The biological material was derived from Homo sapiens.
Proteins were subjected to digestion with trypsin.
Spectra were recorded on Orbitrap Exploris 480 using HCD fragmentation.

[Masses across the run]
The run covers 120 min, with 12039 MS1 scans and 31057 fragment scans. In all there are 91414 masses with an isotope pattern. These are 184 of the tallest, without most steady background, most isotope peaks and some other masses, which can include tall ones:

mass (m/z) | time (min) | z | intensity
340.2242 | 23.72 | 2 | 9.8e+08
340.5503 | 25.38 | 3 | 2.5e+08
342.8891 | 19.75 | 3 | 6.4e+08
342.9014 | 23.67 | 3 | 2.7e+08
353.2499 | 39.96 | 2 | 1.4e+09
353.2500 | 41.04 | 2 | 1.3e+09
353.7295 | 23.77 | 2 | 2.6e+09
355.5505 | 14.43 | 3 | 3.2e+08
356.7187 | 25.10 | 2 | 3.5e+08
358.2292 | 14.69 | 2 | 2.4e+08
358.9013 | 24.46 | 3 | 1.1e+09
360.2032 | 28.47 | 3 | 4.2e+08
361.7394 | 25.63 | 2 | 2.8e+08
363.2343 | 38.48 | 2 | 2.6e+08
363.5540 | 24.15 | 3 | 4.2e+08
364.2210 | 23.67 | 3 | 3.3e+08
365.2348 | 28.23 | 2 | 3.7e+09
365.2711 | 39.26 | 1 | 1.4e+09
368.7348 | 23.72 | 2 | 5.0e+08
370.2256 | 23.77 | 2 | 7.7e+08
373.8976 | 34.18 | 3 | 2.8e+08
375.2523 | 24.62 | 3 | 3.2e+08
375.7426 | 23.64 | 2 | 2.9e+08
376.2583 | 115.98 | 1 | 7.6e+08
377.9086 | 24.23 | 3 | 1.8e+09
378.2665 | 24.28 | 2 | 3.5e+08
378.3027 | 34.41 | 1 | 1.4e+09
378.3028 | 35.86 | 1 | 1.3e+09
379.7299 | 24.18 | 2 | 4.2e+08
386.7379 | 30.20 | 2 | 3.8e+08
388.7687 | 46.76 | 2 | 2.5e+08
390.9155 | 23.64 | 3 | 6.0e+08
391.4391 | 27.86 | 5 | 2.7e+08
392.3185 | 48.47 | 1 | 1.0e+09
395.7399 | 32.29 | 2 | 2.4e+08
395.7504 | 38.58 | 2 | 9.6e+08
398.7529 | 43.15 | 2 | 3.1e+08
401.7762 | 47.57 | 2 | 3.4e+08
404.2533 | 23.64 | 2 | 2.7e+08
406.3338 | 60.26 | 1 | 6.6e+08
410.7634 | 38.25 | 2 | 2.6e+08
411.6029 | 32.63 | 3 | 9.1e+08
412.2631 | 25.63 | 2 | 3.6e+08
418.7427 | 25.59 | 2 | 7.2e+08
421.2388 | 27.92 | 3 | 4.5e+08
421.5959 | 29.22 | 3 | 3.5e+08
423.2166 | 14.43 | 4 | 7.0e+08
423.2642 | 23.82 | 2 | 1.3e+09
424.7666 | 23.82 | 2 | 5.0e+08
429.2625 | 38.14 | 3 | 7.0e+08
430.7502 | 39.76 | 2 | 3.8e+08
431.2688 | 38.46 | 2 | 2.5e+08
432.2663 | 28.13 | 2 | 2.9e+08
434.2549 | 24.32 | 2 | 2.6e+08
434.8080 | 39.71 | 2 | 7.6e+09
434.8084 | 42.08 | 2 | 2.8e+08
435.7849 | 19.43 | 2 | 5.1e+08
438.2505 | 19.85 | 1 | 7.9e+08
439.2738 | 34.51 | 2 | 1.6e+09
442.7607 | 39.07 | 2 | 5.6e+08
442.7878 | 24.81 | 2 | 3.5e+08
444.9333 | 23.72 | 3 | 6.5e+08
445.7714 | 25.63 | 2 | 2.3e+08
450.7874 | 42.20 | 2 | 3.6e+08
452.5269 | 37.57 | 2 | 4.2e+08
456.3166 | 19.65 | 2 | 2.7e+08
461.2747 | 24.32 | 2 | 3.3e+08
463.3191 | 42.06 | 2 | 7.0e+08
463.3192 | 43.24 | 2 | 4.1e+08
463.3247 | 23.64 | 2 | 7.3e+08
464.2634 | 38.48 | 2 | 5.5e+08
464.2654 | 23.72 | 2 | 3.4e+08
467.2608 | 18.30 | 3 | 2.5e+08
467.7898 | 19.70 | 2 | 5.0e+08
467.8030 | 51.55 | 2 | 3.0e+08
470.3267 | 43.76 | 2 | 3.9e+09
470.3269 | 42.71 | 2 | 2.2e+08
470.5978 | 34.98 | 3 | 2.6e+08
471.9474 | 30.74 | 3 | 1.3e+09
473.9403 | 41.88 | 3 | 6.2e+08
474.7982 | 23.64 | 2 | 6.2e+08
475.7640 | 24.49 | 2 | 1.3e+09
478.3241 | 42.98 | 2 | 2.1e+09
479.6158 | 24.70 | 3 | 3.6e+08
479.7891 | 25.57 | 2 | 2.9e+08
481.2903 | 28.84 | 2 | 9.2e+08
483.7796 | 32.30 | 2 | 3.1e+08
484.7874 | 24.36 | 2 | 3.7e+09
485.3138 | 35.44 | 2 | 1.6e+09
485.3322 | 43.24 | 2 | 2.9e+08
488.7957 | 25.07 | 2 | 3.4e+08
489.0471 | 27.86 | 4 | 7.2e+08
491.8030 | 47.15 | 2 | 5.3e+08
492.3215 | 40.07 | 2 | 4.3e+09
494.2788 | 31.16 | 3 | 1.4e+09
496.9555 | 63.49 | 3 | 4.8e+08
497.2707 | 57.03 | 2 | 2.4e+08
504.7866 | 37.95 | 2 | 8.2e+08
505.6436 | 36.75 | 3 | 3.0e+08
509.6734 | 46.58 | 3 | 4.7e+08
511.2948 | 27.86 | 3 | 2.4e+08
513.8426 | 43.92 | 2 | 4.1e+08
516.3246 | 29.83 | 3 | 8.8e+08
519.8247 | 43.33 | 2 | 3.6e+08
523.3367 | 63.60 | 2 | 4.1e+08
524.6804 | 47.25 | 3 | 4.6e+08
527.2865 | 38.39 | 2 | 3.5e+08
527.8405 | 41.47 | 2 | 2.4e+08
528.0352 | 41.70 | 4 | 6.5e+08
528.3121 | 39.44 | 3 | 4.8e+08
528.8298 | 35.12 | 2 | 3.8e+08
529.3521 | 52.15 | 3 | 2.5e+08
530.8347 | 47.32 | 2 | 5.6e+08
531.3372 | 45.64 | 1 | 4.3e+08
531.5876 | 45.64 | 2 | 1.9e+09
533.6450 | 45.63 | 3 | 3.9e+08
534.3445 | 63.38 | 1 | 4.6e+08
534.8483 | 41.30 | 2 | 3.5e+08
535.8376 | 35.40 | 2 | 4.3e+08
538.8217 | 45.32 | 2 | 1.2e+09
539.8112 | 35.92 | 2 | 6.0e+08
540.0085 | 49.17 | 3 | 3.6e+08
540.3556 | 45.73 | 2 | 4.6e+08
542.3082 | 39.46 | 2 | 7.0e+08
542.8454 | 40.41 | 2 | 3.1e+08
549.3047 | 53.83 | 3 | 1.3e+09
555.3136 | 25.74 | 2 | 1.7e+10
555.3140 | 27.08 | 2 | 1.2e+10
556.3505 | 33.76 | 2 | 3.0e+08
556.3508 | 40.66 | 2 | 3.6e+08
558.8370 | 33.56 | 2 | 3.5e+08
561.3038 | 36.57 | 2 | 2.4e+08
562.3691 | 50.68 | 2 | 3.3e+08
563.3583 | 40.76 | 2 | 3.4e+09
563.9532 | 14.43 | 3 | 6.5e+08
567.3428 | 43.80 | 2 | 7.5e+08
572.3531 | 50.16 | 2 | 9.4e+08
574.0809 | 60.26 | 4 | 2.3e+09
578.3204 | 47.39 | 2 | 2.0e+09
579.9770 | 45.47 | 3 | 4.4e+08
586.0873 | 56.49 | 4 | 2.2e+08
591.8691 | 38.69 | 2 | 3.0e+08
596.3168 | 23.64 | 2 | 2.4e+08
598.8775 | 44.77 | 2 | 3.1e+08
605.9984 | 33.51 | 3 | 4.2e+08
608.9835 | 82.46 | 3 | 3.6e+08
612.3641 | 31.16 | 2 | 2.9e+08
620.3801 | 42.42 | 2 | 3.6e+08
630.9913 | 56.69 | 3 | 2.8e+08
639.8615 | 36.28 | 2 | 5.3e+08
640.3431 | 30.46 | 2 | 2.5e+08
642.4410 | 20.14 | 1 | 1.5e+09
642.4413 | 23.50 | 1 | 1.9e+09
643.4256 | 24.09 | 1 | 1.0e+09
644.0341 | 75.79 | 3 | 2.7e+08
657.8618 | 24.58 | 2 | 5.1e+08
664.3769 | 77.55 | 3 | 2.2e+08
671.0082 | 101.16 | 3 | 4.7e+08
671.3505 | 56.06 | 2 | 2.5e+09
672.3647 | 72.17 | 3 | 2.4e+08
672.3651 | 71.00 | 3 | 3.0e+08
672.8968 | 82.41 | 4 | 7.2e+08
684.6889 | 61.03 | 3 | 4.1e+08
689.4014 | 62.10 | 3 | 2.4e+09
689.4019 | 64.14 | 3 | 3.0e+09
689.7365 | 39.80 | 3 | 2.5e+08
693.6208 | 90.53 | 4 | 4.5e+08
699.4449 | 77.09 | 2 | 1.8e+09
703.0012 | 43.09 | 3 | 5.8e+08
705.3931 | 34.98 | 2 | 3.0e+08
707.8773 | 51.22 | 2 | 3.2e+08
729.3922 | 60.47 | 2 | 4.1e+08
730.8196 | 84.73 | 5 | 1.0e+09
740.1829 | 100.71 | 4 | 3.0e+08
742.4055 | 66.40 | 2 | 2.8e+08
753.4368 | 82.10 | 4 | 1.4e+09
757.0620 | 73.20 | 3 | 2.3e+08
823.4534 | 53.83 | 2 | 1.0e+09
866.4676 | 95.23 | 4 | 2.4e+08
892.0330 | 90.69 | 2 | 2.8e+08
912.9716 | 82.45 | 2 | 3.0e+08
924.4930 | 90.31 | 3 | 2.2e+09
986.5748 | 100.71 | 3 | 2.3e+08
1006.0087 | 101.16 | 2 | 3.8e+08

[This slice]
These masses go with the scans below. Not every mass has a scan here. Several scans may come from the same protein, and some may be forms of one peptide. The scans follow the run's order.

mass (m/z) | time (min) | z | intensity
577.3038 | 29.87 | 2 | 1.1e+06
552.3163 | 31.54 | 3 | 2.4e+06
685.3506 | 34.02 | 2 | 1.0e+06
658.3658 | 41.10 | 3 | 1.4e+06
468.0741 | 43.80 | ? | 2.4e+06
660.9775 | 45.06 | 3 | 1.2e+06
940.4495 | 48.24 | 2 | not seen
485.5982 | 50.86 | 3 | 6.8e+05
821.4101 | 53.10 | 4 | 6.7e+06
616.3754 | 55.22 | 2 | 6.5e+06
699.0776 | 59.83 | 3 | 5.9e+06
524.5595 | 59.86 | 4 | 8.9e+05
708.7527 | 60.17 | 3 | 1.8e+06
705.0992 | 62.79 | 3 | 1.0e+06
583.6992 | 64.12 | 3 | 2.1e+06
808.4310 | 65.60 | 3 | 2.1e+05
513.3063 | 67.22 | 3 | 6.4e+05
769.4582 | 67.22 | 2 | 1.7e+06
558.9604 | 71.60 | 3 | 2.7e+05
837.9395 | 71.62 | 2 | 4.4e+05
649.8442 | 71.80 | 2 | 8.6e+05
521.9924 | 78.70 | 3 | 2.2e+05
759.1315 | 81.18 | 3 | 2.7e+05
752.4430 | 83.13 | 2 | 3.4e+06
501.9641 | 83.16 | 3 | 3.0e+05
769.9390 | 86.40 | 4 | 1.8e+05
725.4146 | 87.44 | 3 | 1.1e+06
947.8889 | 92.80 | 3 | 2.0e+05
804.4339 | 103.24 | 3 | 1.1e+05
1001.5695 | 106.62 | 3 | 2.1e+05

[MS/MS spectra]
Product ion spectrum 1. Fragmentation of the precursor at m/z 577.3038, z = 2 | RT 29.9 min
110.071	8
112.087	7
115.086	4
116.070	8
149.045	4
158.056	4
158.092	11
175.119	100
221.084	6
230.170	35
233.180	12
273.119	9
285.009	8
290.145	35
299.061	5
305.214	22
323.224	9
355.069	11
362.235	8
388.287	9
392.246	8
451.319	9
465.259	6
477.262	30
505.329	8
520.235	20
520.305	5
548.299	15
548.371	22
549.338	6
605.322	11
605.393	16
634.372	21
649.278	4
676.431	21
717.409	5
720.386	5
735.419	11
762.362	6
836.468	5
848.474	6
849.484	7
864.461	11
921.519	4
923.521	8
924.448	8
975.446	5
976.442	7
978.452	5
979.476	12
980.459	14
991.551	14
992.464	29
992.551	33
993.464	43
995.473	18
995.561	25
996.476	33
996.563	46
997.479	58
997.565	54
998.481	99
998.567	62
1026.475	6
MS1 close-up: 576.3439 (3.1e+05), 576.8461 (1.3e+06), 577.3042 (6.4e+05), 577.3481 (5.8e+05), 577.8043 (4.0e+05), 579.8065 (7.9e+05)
Plausible peptides:
#1 [+304.2071]-SLETEN[+0.9840]R (0.99)
Source protein: Keratin, type I cytoskeletal 18 (KRT18, P05783) (or a close relative)
Ion assignments: y1 +R at 175.119 | y2 +N[+0.9840] at 290.145 | y4 +TE at 520.235 | y5 +E at 649.278 | y6 +L at 762.362 | b1 +[+304.2071]-S at 392.246 | b2 +L at 505.329 | b3 +E at 634.372 | b4 +T at 735.419 | b5 +E at 864.461 | y1-NH3 at 158.092 | y2-NH3 at 273.119 | b4-H2O at 717.409 | a5 at 836.468 | imm R-NH3 at 112.087 | whole tag at 305.214

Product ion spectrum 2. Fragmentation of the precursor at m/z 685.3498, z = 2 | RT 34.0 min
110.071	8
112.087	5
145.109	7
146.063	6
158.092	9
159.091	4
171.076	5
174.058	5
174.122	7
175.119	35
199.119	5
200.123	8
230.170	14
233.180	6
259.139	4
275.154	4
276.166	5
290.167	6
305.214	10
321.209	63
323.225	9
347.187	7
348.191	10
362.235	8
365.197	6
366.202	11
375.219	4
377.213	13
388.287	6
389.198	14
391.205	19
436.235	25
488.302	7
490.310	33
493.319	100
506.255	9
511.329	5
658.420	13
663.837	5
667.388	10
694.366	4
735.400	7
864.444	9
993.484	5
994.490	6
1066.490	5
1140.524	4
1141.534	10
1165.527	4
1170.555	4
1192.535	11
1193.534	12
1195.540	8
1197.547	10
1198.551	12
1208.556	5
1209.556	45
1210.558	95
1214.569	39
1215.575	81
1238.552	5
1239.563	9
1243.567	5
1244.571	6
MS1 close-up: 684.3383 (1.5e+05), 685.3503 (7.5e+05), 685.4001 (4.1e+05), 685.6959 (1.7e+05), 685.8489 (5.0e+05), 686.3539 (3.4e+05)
Plausible peptides:
#1 [+42.0106]-MEK[+304.2071]EETTR (0.90)
Source protein: Neuroblast differentiation-associated protein AHNAK (AHNAK, Q09666)
Ion assignments: y1 +R at 175.119 | y2 +T at 276.166 | y3 +T at 377.213 | y4 +E at 506.255 | b1 +[+42.0106]-M at 174.058 | b3 +EK[+304.2071] at 735.400 | b4 +E at 864.444 | b5 +E at 993.484 | y1-NH3 at 158.092 | y2-NH3 at 259.139 | a1 at 146.063 | imm R-NH3 at 112.087 | whole tag at 305.214 | b5 13C at 994.490

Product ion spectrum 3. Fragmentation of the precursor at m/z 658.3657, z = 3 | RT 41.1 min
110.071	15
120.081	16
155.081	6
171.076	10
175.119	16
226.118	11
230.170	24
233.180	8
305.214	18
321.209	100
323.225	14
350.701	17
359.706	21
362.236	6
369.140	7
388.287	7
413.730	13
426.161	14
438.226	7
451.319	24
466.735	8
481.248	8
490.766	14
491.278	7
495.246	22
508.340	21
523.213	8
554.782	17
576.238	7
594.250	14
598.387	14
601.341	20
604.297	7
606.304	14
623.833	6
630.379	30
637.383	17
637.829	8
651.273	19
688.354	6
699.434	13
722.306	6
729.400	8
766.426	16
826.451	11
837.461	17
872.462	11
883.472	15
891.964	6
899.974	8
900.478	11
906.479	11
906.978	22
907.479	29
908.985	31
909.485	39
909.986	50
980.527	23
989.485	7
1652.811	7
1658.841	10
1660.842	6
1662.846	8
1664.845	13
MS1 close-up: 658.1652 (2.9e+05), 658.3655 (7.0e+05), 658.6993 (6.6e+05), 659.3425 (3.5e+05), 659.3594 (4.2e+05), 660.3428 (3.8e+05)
Plausible peptides:
#1 [+304.2071]-GFGRGGAE[+14.0157]SHTFK[+304.2071] (0.25)
#2 [+304.2071]-GFGR[+14.0157]GGAESHTFK[+304.2071] (0.10)
#3 another sequence or form (0.65)
The site of the modification is ambiguous.
Source protein: Cysteine-rich protein 1 (CRIP1, P50238), if the peptide is right
Ion assignments for the leading candidate: y1 +K[+304.2071] at 451.319 | y2 +F at 598.387 | y3 +T at 699.434 | b1 +[+304.2071]-G at 362.236 | b10 2+ at 637.829 | b11 2+ +T at 688.354 | imm H at 110.071 | imm F at 120.081 | whole tag at 305.214

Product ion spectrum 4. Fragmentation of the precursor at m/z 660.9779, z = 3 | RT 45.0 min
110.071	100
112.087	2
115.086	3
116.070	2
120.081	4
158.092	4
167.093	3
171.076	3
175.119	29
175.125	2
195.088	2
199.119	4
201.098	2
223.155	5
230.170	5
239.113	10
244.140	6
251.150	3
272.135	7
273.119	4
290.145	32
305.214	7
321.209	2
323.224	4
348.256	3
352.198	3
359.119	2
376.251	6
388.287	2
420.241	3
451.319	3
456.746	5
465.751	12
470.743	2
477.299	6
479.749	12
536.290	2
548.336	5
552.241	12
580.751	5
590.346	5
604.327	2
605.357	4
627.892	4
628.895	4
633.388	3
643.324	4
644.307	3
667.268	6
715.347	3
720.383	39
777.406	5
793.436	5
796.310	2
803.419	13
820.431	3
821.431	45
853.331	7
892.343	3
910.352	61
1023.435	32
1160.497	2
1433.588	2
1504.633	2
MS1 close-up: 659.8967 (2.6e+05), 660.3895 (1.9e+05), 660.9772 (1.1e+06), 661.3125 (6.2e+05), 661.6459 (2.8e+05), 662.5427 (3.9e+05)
Plausible peptides: not identified

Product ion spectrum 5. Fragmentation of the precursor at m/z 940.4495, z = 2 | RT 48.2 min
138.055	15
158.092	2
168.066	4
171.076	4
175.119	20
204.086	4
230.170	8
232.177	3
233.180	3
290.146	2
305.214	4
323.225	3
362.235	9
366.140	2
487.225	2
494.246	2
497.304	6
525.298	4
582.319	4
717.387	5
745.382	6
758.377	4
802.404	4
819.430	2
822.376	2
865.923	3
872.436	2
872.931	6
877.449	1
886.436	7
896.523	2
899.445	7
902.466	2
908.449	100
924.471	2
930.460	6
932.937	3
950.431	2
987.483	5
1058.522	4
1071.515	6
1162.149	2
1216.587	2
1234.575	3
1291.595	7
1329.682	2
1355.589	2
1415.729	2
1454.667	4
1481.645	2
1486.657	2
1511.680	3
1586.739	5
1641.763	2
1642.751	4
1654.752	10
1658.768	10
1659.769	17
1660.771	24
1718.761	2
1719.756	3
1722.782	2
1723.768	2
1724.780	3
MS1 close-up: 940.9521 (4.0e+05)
Plausible peptides:
#1 [+304.2071]-GYGYGQGAGTLNM[+15.9949]DR (0.99)
Source protein: Cysteine and glycine-rich protein 2 (CSRP2, Q16527)
Ion assignments: y1 +R at 175.119 | y2 +D at 290.146 | y7 at 822.376 | y9 +GA at 950.431 | y13 at 1355.589 | b1 +[+304.2071]-G at 362.235 | b2 +Y at 525.298 | b3 +G at 582.319 | b4 +Y at 745.382 | b5 +G at 802.404 | b6 +Q at 930.460 | b7 +G at 987.483 | b8 +A at 1058.522 | b10 +GT at 1216.587 | b11 +L at 1329.682 | y1-NH3 at 158.092 | y4-CH4SO at 487.225 | y7-CH4SO at 758.377 | y9-CH4SO at 886.436 | y11-CH4SO at 1071.515 | y12-CH4SO at 1234.575 | y13-CH4SO at 1291.595 | y14-CH4SO at 1454.667 | a2 at 497.304 | a4 at 717.387 | a6 at 902.466 | precursor-CH4SO 2+ at 908.449 | whole tag at 305.214

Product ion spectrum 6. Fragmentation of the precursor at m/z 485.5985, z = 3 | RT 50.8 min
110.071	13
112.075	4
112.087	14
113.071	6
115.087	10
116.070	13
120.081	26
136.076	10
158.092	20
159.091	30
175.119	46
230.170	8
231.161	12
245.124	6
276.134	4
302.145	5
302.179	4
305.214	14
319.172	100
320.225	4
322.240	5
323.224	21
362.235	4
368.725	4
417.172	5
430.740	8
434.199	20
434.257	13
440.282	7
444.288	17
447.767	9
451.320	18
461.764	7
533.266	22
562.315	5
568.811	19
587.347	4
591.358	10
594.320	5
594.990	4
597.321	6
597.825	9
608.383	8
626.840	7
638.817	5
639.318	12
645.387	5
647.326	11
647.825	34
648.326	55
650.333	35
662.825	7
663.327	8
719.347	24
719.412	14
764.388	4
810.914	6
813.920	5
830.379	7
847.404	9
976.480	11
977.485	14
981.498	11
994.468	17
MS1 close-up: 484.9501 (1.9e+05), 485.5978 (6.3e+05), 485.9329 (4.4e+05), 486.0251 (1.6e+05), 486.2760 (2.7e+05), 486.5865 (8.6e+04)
Plausible peptides:
#1 [+304.2071]-RFQWVDGSR (0.99)
Source protein: Bone marrow proteoglycan (PRG2, P13727)
Ion assignments: y1 +R at 175.119 | y3 +GS at 319.172 | y4 +D at 434.199 | y5 +V at 533.266 | y6 +W at 719.347 | y7 +Q at 847.404 | y8 +F at 994.468 | b1 2+ +[+304.2071]-R at 231.161 | b2 +F at 608.383 | b3 2+ +Q at 368.725 | b4 2+ +W at 461.764 | b6 2+ +VD at 568.811 | b7 2+ +G at 597.321 | y1-NH3 at 158.092 | y2-NH3 at 245.124 | y3-NH3 at 302.145 | y4-NH3 at 417.172 | y7-NH3 at 830.379 | b2-NH3 at 591.358 | b3-NH3 at 719.412 | int FQ at 276.134 | imm R-NH3 at 112.087 | imm F at 120.081 | imm W at 159.091 | whole tag at 305.214 | b7 2+ 13C at 597.825

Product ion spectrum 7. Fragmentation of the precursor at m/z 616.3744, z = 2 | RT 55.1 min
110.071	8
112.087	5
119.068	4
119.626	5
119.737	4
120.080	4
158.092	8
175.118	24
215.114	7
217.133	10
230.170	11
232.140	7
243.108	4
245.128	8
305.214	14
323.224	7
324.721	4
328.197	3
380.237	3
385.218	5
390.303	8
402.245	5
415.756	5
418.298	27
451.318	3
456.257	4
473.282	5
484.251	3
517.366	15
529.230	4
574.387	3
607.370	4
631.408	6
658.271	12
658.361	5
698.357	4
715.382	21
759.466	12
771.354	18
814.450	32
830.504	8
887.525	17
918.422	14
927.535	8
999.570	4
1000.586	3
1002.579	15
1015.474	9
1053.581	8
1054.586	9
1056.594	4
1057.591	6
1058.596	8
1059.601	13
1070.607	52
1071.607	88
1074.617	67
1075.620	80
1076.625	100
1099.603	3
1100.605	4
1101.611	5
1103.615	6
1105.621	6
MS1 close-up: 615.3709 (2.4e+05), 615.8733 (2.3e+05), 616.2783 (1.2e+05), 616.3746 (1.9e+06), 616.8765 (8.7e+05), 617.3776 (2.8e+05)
Plausible peptides:
#1 [+304.2071]-LVGGQAGLGR (0.99)
Source protein: EMILIN-1 (EMILIN1, Q9Y6C2)
Ion assignments: y1 +R at 175.118 | y2 +G at 232.140 | y4 +GL at 402.245 | y5 +A at 473.282 | y7 +GQ at 658.361 | y8 +G at 715.382 | y9 +V at 814.450 | b1 +[+304.2071]-L at 418.298 | b2 +V at 517.366 | b3 +G at 574.387 | b4 +G at 631.408 | b5 +Q at 759.466 | b6 +A at 830.504 | b7 +G at 887.525 | y1-NH3 at 158.092 | y2-NH3 at 215.114 | y3-NH3 at 328.197 | y4-NH3 at 385.218 | y5-NH3 at 456.257 | y8-NH3 at 698.357 | a1 at 390.303 | precursor-H2O 2+ at 607.370 | int GGQ at 243.108 | imm R-NH3 at 112.087 | whole tag at 305.214

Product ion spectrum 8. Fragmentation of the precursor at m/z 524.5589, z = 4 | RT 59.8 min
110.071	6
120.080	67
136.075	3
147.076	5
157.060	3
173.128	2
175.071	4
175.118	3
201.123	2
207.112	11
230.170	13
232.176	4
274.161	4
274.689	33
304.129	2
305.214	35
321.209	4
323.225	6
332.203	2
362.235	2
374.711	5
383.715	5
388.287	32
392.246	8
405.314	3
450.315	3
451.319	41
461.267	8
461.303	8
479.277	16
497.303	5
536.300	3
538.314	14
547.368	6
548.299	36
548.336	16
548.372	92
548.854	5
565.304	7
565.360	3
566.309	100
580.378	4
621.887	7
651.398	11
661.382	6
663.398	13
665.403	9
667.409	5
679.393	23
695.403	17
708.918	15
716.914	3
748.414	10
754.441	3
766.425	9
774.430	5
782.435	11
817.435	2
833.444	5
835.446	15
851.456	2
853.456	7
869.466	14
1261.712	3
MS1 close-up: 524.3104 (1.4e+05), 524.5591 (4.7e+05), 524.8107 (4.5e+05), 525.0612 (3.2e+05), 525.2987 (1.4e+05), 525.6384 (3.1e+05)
Plausible peptides:
#1 [+304.2071]-SSSISSFK[+304.2071]DPK[+304.2071] (0.99)
Source protein: Plastin-2 (LCP1, P13796)
Ion assignments: y1 +K[+304.2071] at 451.319 | y2 +P at 548.372 | y2 2+ at 274.689 | y3 +D at 663.398 | y3 2+ at 332.203 | y5 2+ +FK[+304.2071] at 621.887 | y6 2+ +S at 665.403 | y7 2+ +S at 708.918 | b1 +[+304.2071]-S at 392.246 | b2 +S at 479.277 | b3 +S at 566.309 | b4 +I at 679.393 | b5 +S at 766.425 | b6 +S at 853.456 | b8 2+ +FK[+304.2071] at 716.914 | b9 2+ +D at 774.430 | b2-H2O at 461.267 | b3-H2O at 548.299 | b4-H2O at 661.382 | b5-H2O at 748.414 | b6-H2O at 835.446 | a3 at 538.314 | a4 at 651.398 | int SS-CO at 147.076 | int SS-H2O at 157.060 | int SI-CO at 173.128 | int SS at 175.071 | int SI at 201.123 | int K[+304.2071]D at 548.336 | int FK[+304.2071] at 580.378 | int SFK[+304.2071] at 667.409 | int FK[+304.2071]D at 695.403 | int SSFK[+304.2071] at 754.441 | int SFK[+304.2071]D at 782.435 | imm F at 120.080 | whole tag at 305.214

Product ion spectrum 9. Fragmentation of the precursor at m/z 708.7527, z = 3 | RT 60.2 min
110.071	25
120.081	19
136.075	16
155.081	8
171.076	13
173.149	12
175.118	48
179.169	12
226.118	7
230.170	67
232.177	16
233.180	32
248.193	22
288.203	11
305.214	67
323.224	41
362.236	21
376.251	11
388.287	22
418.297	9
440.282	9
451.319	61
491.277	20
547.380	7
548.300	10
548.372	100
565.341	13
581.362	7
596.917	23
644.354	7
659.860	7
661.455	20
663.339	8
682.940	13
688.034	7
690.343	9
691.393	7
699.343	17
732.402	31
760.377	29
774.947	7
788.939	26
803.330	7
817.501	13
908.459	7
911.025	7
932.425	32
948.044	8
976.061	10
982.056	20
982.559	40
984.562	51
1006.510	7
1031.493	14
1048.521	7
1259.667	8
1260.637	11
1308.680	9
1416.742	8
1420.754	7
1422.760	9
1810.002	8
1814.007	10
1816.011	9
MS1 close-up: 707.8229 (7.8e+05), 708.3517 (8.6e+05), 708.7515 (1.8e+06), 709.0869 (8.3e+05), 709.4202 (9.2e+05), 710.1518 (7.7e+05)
Plausible peptides:
#1 [+304.2071]-GEGPDGDVK[+304.2071]LPK[+304.2071] (0.99)
Source protein: Neuroblast differentiation-associated protein AHNAK (AHNAK, Q09666)
Ion assignments: y1 +K[+304.2071] at 451.319 | y2 +P at 548.372 | y3 +L at 661.455 | y4 2+ +K[+304.2071] at 547.380 | y5 2+ +V at 596.917 | y7 2+ +GD at 682.940 | b1 +[+304.2071]-G at 362.236 | b2 +E at 491.277 | b3 +G at 548.300 | b5 +PD at 760.377 | b7 +GD at 932.425 | b8 +V at 1031.493 | b9 2+ +K[+304.2071] at 732.402 | b10 2+ +L at 788.939 | whole tag at 305.214

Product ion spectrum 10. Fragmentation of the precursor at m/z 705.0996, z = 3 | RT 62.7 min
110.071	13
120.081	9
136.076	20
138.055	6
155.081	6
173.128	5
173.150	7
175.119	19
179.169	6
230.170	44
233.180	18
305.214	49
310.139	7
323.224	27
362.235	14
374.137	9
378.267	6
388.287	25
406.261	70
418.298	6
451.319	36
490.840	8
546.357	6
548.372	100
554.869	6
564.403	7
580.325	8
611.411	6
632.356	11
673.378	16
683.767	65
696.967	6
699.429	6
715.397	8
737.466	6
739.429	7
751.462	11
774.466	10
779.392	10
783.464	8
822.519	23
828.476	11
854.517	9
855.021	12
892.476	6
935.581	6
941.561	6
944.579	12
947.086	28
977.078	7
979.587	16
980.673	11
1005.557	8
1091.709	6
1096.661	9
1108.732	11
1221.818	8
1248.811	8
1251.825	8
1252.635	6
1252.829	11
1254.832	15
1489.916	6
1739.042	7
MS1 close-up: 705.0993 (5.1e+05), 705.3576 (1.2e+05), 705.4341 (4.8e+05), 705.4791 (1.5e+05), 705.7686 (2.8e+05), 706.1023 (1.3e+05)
Plausible peptides:
#1 [+304.2071]-TPEM[+15.9949]IIQK[+304.2071]PK[+304.2071] (0.99)
Source protein: Neuroblast differentiation-associated protein AHNAK (AHNAK, Q09666)
Ion assignments: y1 +K[+304.2071] at 451.319 | y2 +P at 548.372 | y3 +K[+304.2071] at 980.673 | y3 2+ at 490.840 | y4 +Q at 1108.732 | y4 2+ at 554.869 | y5 +I at 1221.818 | y5 2+ at 611.411 | y9 2+ at 854.517 | b1 +[+304.2071]-T at 406.261 | b3 +PE at 632.356 | b4 +M[+15.9949] at 779.392 | b5 +I at 892.476 | b6 +I at 1005.557 | b8 2+ +QK[+304.2071] at 783.464 | y4-NH3 at 1091.709 | y4-NH3 2+ at 546.357 | y9-CH4SO 2+ at 822.519 | b4-CH4SO at 715.397 | b5-CH4SO at 828.476 | b6-CH4SO at 941.561 | a1 at 378.267 | precursor-CH4SO 3+ at 683.767 | precursor-NH3 3+ at 699.429 | int PEM[+15.9949] at 374.137 | whole tag at 305.214 | y9 2+ 13C at 855.021

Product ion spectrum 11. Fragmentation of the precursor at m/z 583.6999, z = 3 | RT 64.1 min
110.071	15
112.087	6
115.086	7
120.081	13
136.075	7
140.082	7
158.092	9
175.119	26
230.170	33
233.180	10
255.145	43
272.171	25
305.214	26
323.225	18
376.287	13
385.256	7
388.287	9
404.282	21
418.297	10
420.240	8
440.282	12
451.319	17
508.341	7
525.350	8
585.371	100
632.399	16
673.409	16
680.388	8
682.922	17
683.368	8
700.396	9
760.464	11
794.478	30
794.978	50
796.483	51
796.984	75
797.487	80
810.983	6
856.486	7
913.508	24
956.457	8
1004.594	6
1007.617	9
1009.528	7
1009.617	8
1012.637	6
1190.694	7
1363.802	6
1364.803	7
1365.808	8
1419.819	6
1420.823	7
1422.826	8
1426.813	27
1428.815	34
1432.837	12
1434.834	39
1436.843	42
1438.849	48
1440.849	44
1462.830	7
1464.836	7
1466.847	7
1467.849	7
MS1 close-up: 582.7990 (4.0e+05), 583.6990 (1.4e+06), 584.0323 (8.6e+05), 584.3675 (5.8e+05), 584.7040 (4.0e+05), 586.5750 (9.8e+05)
Plausible peptides:
#1 [+304.2071]-VK[+304.2071]GGVDVTLPR (0.99)
Source protein: Neuroblast differentiation-associated protein AHNAK (AHNAK, Q09666)
Ion assignments: y1 +R at 175.119 | y2 +P at 272.171 | y3 +L at 385.256 | y5 +VT at 585.371 | y6 +D at 700.396 | y8 +GV at 856.486 | y9 +G at 913.508 | y10 2+ +K[+304.2071] at 673.409 | b1 +[+304.2071]-V at 404.282 | b5 2+ at 525.350 | b7 2+ +DV at 632.399 | b8 2+ +T at 682.922 | y1-NH3 at 158.092 | y2-NH3 at 255.145 | y6-NH3 at 683.368 | a1 at 376.287 | imm R-NH3 at 112.087 | whole tag at 305.214

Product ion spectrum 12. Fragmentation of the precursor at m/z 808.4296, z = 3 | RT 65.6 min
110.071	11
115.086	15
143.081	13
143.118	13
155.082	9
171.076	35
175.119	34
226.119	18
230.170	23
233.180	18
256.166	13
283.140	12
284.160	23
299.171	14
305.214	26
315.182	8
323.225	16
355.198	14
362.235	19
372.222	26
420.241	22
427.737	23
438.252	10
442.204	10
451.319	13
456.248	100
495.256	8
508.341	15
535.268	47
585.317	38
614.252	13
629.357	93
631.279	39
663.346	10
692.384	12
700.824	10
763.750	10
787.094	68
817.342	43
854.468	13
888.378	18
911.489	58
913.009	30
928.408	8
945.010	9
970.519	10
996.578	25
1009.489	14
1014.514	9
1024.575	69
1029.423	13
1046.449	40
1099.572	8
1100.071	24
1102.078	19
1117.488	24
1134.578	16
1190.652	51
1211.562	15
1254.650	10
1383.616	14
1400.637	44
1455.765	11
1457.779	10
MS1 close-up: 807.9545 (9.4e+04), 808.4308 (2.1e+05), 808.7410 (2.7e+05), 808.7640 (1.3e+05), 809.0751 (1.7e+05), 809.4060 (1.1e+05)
Plausible peptides:
#1 [+304.2071]-DN[+0.9840]SK[+304.2071]N[+0.9840]TLYLQM[+15.9949]NSLR (0.30)
#2 another sequence or form (0.70)
Source protein: Immunoglobulin heavy variable 3-30-5 (IGHV3-30-5, P0DP03) (or a close relative), if the peptide is right
Ion assignments: y1 +R at 175.119 | y10 at 1254.650 | y13 2+ +SK[+304.2071]N[+0.9840] at 945.010 | b1 +[+304.2071]-D at 420.241 | b2 +N[+0.9840] at 535.268 | b5 2+ +SK[+304.2071]N[+0.9840] at 585.317 | b7 2+ +TL at 692.384 | y10-CH4SO at 1190.652 | y13-CH4SO 2+ at 913.009 | precursor-CH4SO 3+ at 787.094 | whole tag at 305.214

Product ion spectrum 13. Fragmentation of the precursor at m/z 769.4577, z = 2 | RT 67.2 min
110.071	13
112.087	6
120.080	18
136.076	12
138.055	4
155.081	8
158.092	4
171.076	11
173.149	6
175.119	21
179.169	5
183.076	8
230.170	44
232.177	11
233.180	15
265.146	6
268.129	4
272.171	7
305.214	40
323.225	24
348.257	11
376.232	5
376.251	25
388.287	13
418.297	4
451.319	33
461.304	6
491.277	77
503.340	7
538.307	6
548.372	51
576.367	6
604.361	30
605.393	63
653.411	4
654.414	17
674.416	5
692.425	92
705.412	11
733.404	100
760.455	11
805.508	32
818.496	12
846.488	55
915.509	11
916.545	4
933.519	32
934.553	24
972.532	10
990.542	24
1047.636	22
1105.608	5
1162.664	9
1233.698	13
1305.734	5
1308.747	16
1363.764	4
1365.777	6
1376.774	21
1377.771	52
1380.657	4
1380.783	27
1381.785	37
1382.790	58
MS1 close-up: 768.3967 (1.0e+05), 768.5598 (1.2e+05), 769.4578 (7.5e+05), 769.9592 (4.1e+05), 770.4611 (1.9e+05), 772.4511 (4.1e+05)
Plausible peptides:
#1 [+304.2071]-ADIEISGPK[+304.2071] (0.99)
Source protein: Neuroblast differentiation-associated protein AHNAK (AHNAK, Q09666)
Ion assignments: y1 +K[+304.2071] at 451.319 | y2 +P at 548.372 | y3 +G at 605.393 | y4 +S at 692.425 | y5 +I at 805.508 | y6 +E at 934.553 | y7 +I at 1047.636 | y8 +D at 1162.664 | b1 +[+304.2071]-A at 376.251 | b2 +D at 491.277 | b3 +I at 604.361 | b4 +E at 733.404 | b5 +I at 846.488 | b6 +S at 933.519 | b7 +G at 990.542 | y4-H2O at 674.416 | y6-H2O at 916.545 | b6-H2O at 915.509 | b7-H2O at 972.532 | a1 at 348.257 | a3 at 576.367 | a4 at 705.412 | a5 at 818.496 | precursor-H2O 2+ at 760.455 | int GP at 155.081 | whole tag at 305.214

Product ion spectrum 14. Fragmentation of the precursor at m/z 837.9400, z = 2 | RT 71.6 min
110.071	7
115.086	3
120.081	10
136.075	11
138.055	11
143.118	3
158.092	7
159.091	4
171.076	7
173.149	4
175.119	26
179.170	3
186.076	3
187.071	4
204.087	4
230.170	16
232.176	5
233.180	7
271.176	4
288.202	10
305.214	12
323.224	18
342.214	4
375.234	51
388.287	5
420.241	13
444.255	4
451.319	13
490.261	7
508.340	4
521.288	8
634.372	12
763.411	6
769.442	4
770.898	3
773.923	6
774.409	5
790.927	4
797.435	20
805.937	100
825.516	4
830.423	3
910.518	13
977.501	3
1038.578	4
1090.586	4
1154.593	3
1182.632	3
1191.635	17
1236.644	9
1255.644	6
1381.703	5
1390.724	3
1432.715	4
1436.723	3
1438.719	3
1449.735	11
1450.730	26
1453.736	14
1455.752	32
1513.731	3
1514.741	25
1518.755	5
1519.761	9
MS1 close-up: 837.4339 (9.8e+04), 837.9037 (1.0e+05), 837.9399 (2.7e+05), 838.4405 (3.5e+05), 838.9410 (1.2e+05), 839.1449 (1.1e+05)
Plausible peptides:
#1 [+304.2071]-N[+0.9840]TLYLQM[+15.9949]N[+0.9840]SLR (0.99)
Source protein: Immunoglobulin heavy variable 3-30-5 (IGHV3-30-5, P0DP03) (or a close relative)
Ion assignments: y1 +R at 175.119 | y2 +L at 288.202 | y3 +S at 375.234 | y4 +N[+0.9840] at 490.261 | y9 at 1154.593 | b1 +[+304.2071]-N[+0.9840] at 420.241 | b2 +T at 521.288 | b3 +L at 634.372 | b4 +Y at 797.435 | b5 +L at 910.518 | b6 +Q at 1038.578 | y1-NH3 at 158.092 | y2-NH3 at 271.176 | y8-CH4SO at 977.501 | y9-CH4SO at 1090.586 | y10-CH4SO at 1191.635 | b8-CH4SO at 1236.644 | a4 at 769.442 | precursor-CH4SO 2+ at 805.937 | imm Y at 136.075 | whole tag at 305.214

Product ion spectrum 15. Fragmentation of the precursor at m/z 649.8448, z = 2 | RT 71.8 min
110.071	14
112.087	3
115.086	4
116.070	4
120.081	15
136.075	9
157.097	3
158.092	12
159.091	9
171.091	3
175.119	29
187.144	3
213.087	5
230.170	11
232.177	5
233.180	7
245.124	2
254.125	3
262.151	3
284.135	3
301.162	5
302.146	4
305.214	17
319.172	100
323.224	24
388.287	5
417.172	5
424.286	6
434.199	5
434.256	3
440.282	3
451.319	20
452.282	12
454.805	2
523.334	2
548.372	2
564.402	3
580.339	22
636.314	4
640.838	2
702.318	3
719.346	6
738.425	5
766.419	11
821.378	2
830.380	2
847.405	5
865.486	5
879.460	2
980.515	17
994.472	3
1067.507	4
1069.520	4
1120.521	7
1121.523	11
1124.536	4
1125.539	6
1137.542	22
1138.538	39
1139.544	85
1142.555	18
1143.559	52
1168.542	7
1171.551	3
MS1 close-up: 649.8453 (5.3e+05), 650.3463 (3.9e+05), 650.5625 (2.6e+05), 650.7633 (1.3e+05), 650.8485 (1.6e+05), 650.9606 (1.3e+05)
Relative to scan 6, this peptide measures about 156.10 Da lighter. The peaks in common include that scan's y1, y3, y4, y6 and y7. Shifted by that mass: scan 6's b2 to 452.282 (b1 here).
Plausible peptides:
#1 [+304.2071]-FQWVDGSR (0.99)
Source protein: Bone marrow proteoglycan (PRG2, P13727)
Ion assignments: y1 +R at 175.119 | y2 +S at 262.151 | y3 +G at 319.172 | y4 +D at 434.199 | y6 +WV at 719.346 | y7 +Q at 847.405 | b1 +[+304.2071]-F at 452.282 | b2 +Q at 580.339 | b3 +W at 766.419 | b4 +V at 865.486 | b5 +D at 980.515 | y1-NH3 at 158.092 | y2-NH3 at 245.124 | y3-H2O at 301.162 | y3-NH3 at 302.146 | y4-NH3 at 417.172 | y6-NH3 at 702.318 | y7-NH3 at 830.380 | a1 at 424.286 | a3 at 738.425 | precursor-H2O 2+ at 640.838 | imm R-NH3 at 112.087 | imm F at 120.081 | imm W at 159.091 | whole tag at 305.214

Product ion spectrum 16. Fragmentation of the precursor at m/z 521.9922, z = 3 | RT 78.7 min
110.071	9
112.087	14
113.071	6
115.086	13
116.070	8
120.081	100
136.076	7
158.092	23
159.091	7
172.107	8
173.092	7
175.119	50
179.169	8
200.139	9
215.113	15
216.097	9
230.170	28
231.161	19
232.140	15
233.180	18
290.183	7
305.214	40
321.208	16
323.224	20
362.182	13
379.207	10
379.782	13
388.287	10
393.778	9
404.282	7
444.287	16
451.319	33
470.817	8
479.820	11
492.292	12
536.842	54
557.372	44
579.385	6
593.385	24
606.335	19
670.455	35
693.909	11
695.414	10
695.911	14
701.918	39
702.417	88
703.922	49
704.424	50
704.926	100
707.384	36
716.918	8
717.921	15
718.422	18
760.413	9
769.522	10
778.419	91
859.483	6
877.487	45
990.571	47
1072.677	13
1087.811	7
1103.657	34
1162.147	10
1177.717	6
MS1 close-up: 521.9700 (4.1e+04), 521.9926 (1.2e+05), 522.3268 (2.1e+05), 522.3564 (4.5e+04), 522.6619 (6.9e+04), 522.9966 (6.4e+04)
Plausible peptides:
#1 [+304.2071]-RILVATNLFGR (0.99)
Source protein: Spliceosome RNA helicase DDX39B (DDX39B, Q13838) (or a close relative)
Ion assignments: y1 +R at 175.119 | y2 +G at 232.140 | y3 +F at 379.207 | y4 +L at 492.292 | y5 +N at 606.335 | y6 +T at 707.384 | y7 +A at 778.419 | y8 +V at 877.487 | y9 +L at 990.571 | y10 +I at 1103.657 | b1 2+ +[+304.2071]-R at 231.161 | b4 2+ +ILV at 393.778 | b6 2+ +AT at 479.820 | b7 +N at 1072.677 | b7 2+ at 536.842 | b8 2+ +L at 593.385 | y1-NH3 at 158.092 | y2-NH3 at 215.113 | y3-NH3 at 362.182 | y7-H2O at 760.413 | y8-H2O at 859.483 | b2-NH3 at 557.372 | b3-NH3 at 670.455 | b4-NH3 at 769.522 | b6-H2O 2+ at 470.817 | int AT at 173.092 | int TN at 216.097 | imm R-NH3 at 112.087 | imm F at 120.081 | whole tag at 305.214

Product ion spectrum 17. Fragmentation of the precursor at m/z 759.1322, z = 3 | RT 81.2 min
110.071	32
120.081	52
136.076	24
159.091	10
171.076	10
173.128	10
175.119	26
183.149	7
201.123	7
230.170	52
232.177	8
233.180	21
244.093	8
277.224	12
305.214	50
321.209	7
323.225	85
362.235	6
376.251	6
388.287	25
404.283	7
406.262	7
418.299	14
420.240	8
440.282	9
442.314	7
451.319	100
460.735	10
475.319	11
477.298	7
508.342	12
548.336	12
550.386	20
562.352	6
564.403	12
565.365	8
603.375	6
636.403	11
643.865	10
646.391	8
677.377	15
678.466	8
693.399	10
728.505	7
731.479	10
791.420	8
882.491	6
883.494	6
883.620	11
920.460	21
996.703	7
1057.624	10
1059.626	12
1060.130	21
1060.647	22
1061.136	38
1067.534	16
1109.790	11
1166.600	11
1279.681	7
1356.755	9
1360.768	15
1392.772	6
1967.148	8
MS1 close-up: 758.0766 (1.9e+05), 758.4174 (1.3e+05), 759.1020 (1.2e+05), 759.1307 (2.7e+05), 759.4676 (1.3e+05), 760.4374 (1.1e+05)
Plausible peptides:
#1 [+304.2071]-TAAENEFVLLK[+304.2071]K[+304.2071] (0.99)
Source protein: Keratin, type II cytoskeletal 71 (KRT71, Q3SY84) (or a close relative), a common contaminant
Ion assignments: y1 +K[+304.2071] at 451.319 | y2 +K[+304.2071] at 883.620 | y2 2+ at 442.314 | y3 +L at 996.703 | y4 +L at 1109.790 | y6 2+ +FV at 678.466 | b1 +[+304.2071]-T at 406.262 | b2 +A at 477.298 | b3 +A at 548.336 | b4 +E at 677.377 | b5 +N at 791.420 | b6 +E at 920.460 | b7 +F at 1067.534 | b8 +V at 1166.600 | b9 +L at 1279.681 | b10 +L at 1392.772 | imm F at 120.081 | whole tag at 305.214

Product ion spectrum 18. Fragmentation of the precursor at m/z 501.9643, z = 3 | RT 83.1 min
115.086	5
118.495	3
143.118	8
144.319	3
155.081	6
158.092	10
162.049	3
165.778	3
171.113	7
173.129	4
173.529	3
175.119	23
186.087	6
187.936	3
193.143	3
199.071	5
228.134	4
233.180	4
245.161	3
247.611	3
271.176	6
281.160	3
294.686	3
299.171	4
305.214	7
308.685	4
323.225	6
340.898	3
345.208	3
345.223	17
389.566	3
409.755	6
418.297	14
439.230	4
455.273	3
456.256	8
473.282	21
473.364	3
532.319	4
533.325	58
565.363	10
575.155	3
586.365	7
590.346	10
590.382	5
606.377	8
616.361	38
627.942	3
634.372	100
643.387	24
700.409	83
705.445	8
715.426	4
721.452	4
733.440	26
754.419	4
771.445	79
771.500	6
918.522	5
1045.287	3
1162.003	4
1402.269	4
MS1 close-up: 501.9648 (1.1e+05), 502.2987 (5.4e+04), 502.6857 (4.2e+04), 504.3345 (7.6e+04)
Plausible peptides:
#1 [+304.2071]-LDTVAGGLQGLR (0.99)
Source protein: EMILIN-1 (EMILIN1, Q9Y6C2)
Ion assignments: y1 +R at 175.119 | y3 +GL at 345.223 | y4 +Q at 473.282 | y5 +L at 586.365 | y6 +G at 643.387 | y7 +G at 700.409 | y8 +A at 771.445 | b1 +[+304.2071]-L at 418.297 | b2 +D at 533.325 | b3 +T at 634.372 | b4 +V at 733.440 | b7 +AGG at 918.522 | y1-NH3 at 158.092 | y2-NH3 at 271.176 | y4-H2O at 455.273 | y4-NH3 at 456.256 | y8-NH3 at 754.419 | b3-H2O at 616.361 | b4-H2O at 715.426 | a3 at 606.377 | a4 at 705.445 | int VA-CO at 143.118 | int VA at 171.113 | int QG at 186.087 | int VAG at 228.134 | int GLQ at 299.171 | whole tag at 305.214

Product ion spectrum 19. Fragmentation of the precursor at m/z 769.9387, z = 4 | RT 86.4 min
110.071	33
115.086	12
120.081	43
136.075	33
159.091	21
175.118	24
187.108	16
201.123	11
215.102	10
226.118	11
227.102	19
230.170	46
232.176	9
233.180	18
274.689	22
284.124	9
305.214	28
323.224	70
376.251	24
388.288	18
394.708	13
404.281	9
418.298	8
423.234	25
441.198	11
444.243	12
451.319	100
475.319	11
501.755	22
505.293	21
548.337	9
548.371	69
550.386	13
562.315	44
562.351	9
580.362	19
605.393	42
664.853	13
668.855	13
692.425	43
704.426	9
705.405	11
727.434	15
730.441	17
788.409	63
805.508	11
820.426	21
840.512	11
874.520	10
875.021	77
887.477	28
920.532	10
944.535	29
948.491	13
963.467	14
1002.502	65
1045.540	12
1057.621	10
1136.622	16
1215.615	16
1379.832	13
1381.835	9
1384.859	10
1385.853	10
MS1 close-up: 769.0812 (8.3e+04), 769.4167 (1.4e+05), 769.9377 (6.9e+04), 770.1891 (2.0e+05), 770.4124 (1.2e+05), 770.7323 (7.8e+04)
Plausible peptides: no confident match

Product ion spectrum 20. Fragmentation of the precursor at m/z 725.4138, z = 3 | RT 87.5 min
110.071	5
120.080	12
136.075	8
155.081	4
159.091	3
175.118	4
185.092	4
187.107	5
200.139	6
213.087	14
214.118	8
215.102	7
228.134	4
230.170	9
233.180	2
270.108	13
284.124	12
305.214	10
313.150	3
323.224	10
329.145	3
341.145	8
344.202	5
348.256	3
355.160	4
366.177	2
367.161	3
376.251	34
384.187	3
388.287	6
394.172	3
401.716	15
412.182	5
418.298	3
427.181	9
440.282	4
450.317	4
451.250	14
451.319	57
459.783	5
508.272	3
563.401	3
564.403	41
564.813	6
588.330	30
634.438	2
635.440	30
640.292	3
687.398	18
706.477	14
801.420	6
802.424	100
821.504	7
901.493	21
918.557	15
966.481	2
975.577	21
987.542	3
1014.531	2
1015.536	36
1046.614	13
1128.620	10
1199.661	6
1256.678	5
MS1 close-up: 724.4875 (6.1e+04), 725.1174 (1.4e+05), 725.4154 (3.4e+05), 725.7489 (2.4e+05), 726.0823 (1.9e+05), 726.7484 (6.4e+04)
Plausible peptides:
#1 [+304.2071]-APDVDVNIAGPDAALK[+304.2071] (0.99)
Source protein: Neuroblast differentiation-associated protein AHNAK (AHNAK, Q09666)
Ion assignments: y1 +K[+304.2071] at 451.319 | y2 +L at 564.403 | y3 +A at 635.440 | y4 +A at 706.477 | y5 +D at 821.504 | y6 +P at 918.557 | y6 2+ at 459.783 | y7 +G at 975.577 | y8 +A at 1046.614 | b1 +[+304.2071]-A at 376.251 | b3 +PD at 588.330 | b4 +V at 687.398 | b5 +D at 802.424 | b6 +V at 901.493 | b7 +N at 1015.536 | b8 +I at 1128.620 | b9 +A at 1199.661 | b10 +G at 1256.678 | a1 at 348.256 | a7 at 987.542 | int GP at 155.081 | int PD-CO at 185.092 | int DV-CO at 187.107 | int NI-CO at 200.139 | int PD at 213.087 | int VN at 214.118 | int DV at 215.102 | int NI at 228.134 | int GPD at 270.108 | int PDA at 284.124 | int DVN at 329.145 | int AGPD at 341.145 | int PDAA at 355.160 | int PDVD at 427.181 | int PDVDVN at 640.292 | whole tag at 305.214

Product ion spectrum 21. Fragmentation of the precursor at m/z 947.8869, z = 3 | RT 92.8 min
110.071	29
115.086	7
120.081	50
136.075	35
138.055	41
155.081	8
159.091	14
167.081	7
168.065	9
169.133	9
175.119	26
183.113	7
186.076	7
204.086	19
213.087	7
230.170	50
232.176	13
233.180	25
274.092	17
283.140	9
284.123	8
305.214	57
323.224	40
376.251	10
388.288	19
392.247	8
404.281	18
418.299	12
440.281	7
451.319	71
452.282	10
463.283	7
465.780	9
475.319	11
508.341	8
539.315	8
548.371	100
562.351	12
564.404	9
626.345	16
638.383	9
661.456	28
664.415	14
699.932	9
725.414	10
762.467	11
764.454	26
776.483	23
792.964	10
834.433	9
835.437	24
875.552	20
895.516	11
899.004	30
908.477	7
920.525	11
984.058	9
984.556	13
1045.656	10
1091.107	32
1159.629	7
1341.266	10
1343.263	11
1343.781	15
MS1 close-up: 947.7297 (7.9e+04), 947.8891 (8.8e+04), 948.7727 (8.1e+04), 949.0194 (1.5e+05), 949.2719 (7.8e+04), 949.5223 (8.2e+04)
Plausible peptides:
#1 [+304.2071]-FSVSGLK[+304.2071]AEGPDVAVDLPK[+304.2071] (0.99)
Source protein: Neuroblast differentiation-associated protein AHNAK (AHNAK, Q09666)
Ion assignments: y1 +K[+304.2071] at 451.319 | y2 +P at 548.371 | y3 +L at 661.456 | y4 +D at 776.483 | y5 +V at 875.552 | y7 +VA at 1045.656 | b1 +[+304.2071]-F at 452.282 | b2 +S at 539.315 | b3 +V at 638.383 | b4 +S at 725.414 | b6 +GL at 895.516 | b7 2+ +K[+304.2071] at 664.415 | b8 2+ +A at 699.932 | b9 2+ +E at 764.454 | b10 2+ +G at 792.964 | b12 2+ +PD at 899.004 | b14 2+ +VA at 984.058 | b16 2+ +VD at 1091.107 | int GP at 155.081 | int PD at 213.087 | int EGP at 284.123 | imm F at 120.081 | whole tag at 305.214 | b14 2+ 13C at 984.556

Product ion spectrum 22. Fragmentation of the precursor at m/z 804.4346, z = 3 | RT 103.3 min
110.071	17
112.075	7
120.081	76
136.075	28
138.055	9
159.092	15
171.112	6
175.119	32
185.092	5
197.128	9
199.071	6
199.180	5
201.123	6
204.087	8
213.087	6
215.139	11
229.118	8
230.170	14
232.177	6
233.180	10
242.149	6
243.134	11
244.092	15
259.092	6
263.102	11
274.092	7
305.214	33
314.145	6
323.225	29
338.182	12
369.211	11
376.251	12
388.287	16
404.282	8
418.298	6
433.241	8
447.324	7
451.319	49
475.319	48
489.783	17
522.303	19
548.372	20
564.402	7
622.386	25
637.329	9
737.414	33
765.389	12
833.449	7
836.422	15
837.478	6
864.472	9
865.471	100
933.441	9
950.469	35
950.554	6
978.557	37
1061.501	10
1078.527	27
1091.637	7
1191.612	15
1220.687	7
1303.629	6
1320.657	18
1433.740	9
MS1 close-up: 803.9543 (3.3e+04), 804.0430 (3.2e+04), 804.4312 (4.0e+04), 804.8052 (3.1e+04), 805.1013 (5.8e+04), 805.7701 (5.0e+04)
Plausible peptides:
#1 [+304.2071]-AVFDQIIELQNAQDAIYR (0.99)
Source protein: Gamma-tubulin complex component 3 (TUBGCP3, Q96CW5)
Ion assignments: y1 +R at 175.119 | y2 +Y at 338.182 | y4 +AI at 522.303 | y5 +D at 637.329 | y6 +Q at 765.389 | y7 +A at 836.422 | y8 +N at 950.469 | y9 +Q at 1078.527 | y10 +L at 1191.612 | y11 +E at 1320.657 | y12 +I at 1433.740 | b1 +[+304.2071]-A at 376.251 | b2 +V at 475.319 | b3 +F at 622.386 | b4 +D at 737.414 | b5 +Q at 865.471 | b6 +I at 978.557 | b7 +I at 1091.637 | b8 +E at 1220.687 | y8-NH3 at 933.441 | y9-NH3 at 1061.501 | y11-NH3 at 1303.629 | a2 at 447.324 | a5 at 837.478 | int IE-CO at 215.139 | int QI at 242.149 | int IE at 243.134 | int DQ at 244.092 | int FD at 263.102 | int QNA at 314.145 | imm F at 120.081 | imm Y at 136.075 | whole tag at 305.214

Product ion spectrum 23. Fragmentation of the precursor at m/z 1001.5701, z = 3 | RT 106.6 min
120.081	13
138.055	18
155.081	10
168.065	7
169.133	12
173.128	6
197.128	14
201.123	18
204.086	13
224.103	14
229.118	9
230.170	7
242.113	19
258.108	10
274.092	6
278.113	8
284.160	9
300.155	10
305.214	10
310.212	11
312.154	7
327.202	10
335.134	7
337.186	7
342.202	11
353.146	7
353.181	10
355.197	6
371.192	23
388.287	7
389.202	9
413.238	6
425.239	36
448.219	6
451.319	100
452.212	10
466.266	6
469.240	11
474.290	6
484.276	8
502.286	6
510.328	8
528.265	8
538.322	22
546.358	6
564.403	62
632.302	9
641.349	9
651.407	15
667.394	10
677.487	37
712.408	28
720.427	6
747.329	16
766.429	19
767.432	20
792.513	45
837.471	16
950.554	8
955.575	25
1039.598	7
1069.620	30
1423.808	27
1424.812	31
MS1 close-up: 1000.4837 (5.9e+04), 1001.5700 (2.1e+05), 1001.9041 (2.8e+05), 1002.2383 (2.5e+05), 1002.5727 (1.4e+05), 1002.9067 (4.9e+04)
Plausible peptides:
#1 ISTSLPVLDLIDAIQPGSINYDLLK[+304.2071] (0.90)
Source protein: Plastin-2 (LCP1, P13796)
Ion assignments: y1 +K[+304.2071] at 451.319 | y2 +L at 564.403 | y3 +L at 677.487 | y4 +D at 792.513 | y5 +Y at 955.575 | y6 +N at 1069.620 | y10 at 1423.808 | y10 2+ at 712.408 | b2 +IS at 201.123 | b4 +TS at 389.202 | b5 +L at 502.286 | b10 at 1039.598 | y11-H2O 2+ at 767.432 | b3-H2O at 284.160 | b4-H2O at 371.192 | b5-H2O at 484.276 | a2 at 173.128 | a5 at 474.290 | int PG at 155.081 | int PV-CO at 169.133 | int PV at 197.128 | int PGS-H2O at 224.103 | int LD at 229.118 | int PGS at 242.113 | int NY at 278.113 | int IDA at 300.155 | int LPV at 310.212 | int LDL at 342.202 | int PGSI at 355.197 | int LIDA at 413.238 | int PVLD at 425.239 | int PGSIN at 469.240 | int PVLDL at 538.322 | int PGSINY at 632.302 | int PVLDLI at 651.407 | whole tag at 305.214 | y10 13C at 1424.812

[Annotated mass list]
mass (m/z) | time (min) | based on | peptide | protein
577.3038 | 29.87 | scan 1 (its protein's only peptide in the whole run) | [+304.2071]-SLETEN[+0.9840]R | KRT18 (or a close relative) (rests on one peptide)
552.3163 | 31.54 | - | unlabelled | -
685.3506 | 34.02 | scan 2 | [+42.0106]-MEK[+304.2071]EETTR | AHNAK
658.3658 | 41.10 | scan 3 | [+304.2071]-GFGRGGAE[+14.0157]SHTFK[+304.2071] (only a guess) | CRIP1, if the peptide is right
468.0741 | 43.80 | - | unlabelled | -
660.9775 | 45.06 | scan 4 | unlabelled | -
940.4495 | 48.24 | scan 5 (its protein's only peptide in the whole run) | [+304.2071]-GYGYGQGAGTLNM[+15.9949]DR | CSRP2 (rests on one peptide)
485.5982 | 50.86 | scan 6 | [+304.2071]-RFQWVDGSR | PRG2
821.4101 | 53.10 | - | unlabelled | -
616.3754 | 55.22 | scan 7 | [+304.2071]-LVGGQAGLGR | EMILIN1
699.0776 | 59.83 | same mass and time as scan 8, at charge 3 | [+304.2071]-SSSISSFK[+304.2071]DPK[+304.2071] | LCP1
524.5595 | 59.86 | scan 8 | [+304.2071]-SSSISSFK[+304.2071]DPK[+304.2071] | LCP1
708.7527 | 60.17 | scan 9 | [+304.2071]-GEGPDGDVK[+304.2071]LPK[+304.2071] | AHNAK
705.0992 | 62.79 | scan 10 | [+304.2071]-TPEM[+15.9949]IIQK[+304.2071]PK[+304.2071] | AHNAK
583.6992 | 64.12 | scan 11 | [+304.2071]-VK[+304.2071]GGVDVTLPR | AHNAK
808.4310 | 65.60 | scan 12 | [+304.2071]-DN[+0.9840]SK[+304.2071]N[+0.9840]TLYLQM[+15.9949]NSLR (only a guess) | IGHV3-30-5 (or a close relative), if the peptide is right
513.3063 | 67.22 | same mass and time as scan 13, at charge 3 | [+304.2071]-ADIEISGPK[+304.2071] | AHNAK
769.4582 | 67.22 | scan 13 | [+304.2071]-ADIEISGPK[+304.2071] | AHNAK
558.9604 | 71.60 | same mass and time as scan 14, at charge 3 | [+304.2071]-N[+0.9840]TLYLQM[+15.9949]N[+0.9840]SLR | IGHV3-30-5 (or a close relative)
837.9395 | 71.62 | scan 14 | [+304.2071]-N[+0.9840]TLYLQM[+15.9949]N[+0.9840]SLR | IGHV3-30-5 (or a close relative)
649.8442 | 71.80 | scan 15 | [+304.2071]-FQWVDGSR | PRG2
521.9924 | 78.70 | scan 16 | [+304.2071]-RILVATNLFGR | DDX39B (or a close relative)
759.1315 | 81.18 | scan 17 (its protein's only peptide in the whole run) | [+304.2071]-TAAENEFVLLK[+304.2071]K[+304.2071] | KRT71 (or a close relative), a contaminant (rests on one peptide)
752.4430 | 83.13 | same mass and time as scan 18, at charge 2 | [+304.2071]-LDTVAGGLQGLR | EMILIN1
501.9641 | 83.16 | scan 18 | [+304.2071]-LDTVAGGLQGLR | EMILIN1
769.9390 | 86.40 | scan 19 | unlabelled | -
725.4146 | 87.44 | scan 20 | [+304.2071]-APDVDVNIAGPDAALK[+304.2071] | AHNAK
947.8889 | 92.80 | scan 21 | [+304.2071]-FSVSGLK[+304.2071]AEGPDVAVDLPK[+304.2071] | AHNAK
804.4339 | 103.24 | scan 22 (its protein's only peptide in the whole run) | [+304.2071]-AVFDQIIELQNAQDAIYR | TUBGCP3 (rests on one peptide)
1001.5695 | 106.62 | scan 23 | ISTSLPVLDLIDAIQPGSINYDLLK[+304.2071] | LCP1

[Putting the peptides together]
- Scans 2, 9, 10, 11, 13, 20 and 21: 7 peptides of Neuroblast differentiation-associated protein AHNAK (AHNAK, Q09666). These scans cover residues 1-8, 490-499, 583-593, 2653-2664, 3482-3500, 4343-4351 and 5057-5072 of its 5890 residues.
- Scans 6 and 15: 2 peptides of Bone marrow proteoglycan (PRG2, P13727). These scans cover residues 171-179 of its 222 residues.
- Scans 7 and 18: 2 peptides of EMILIN-1 (EMILIN1, Q9Y6C2). These scans cover residues 737-748 and 779-788 of its 1016 residues.
- Scans 8 and 23: 2 peptides of Plastin-2 (LCP1, P13796). These scans cover residues 535-570 of its 627 residues.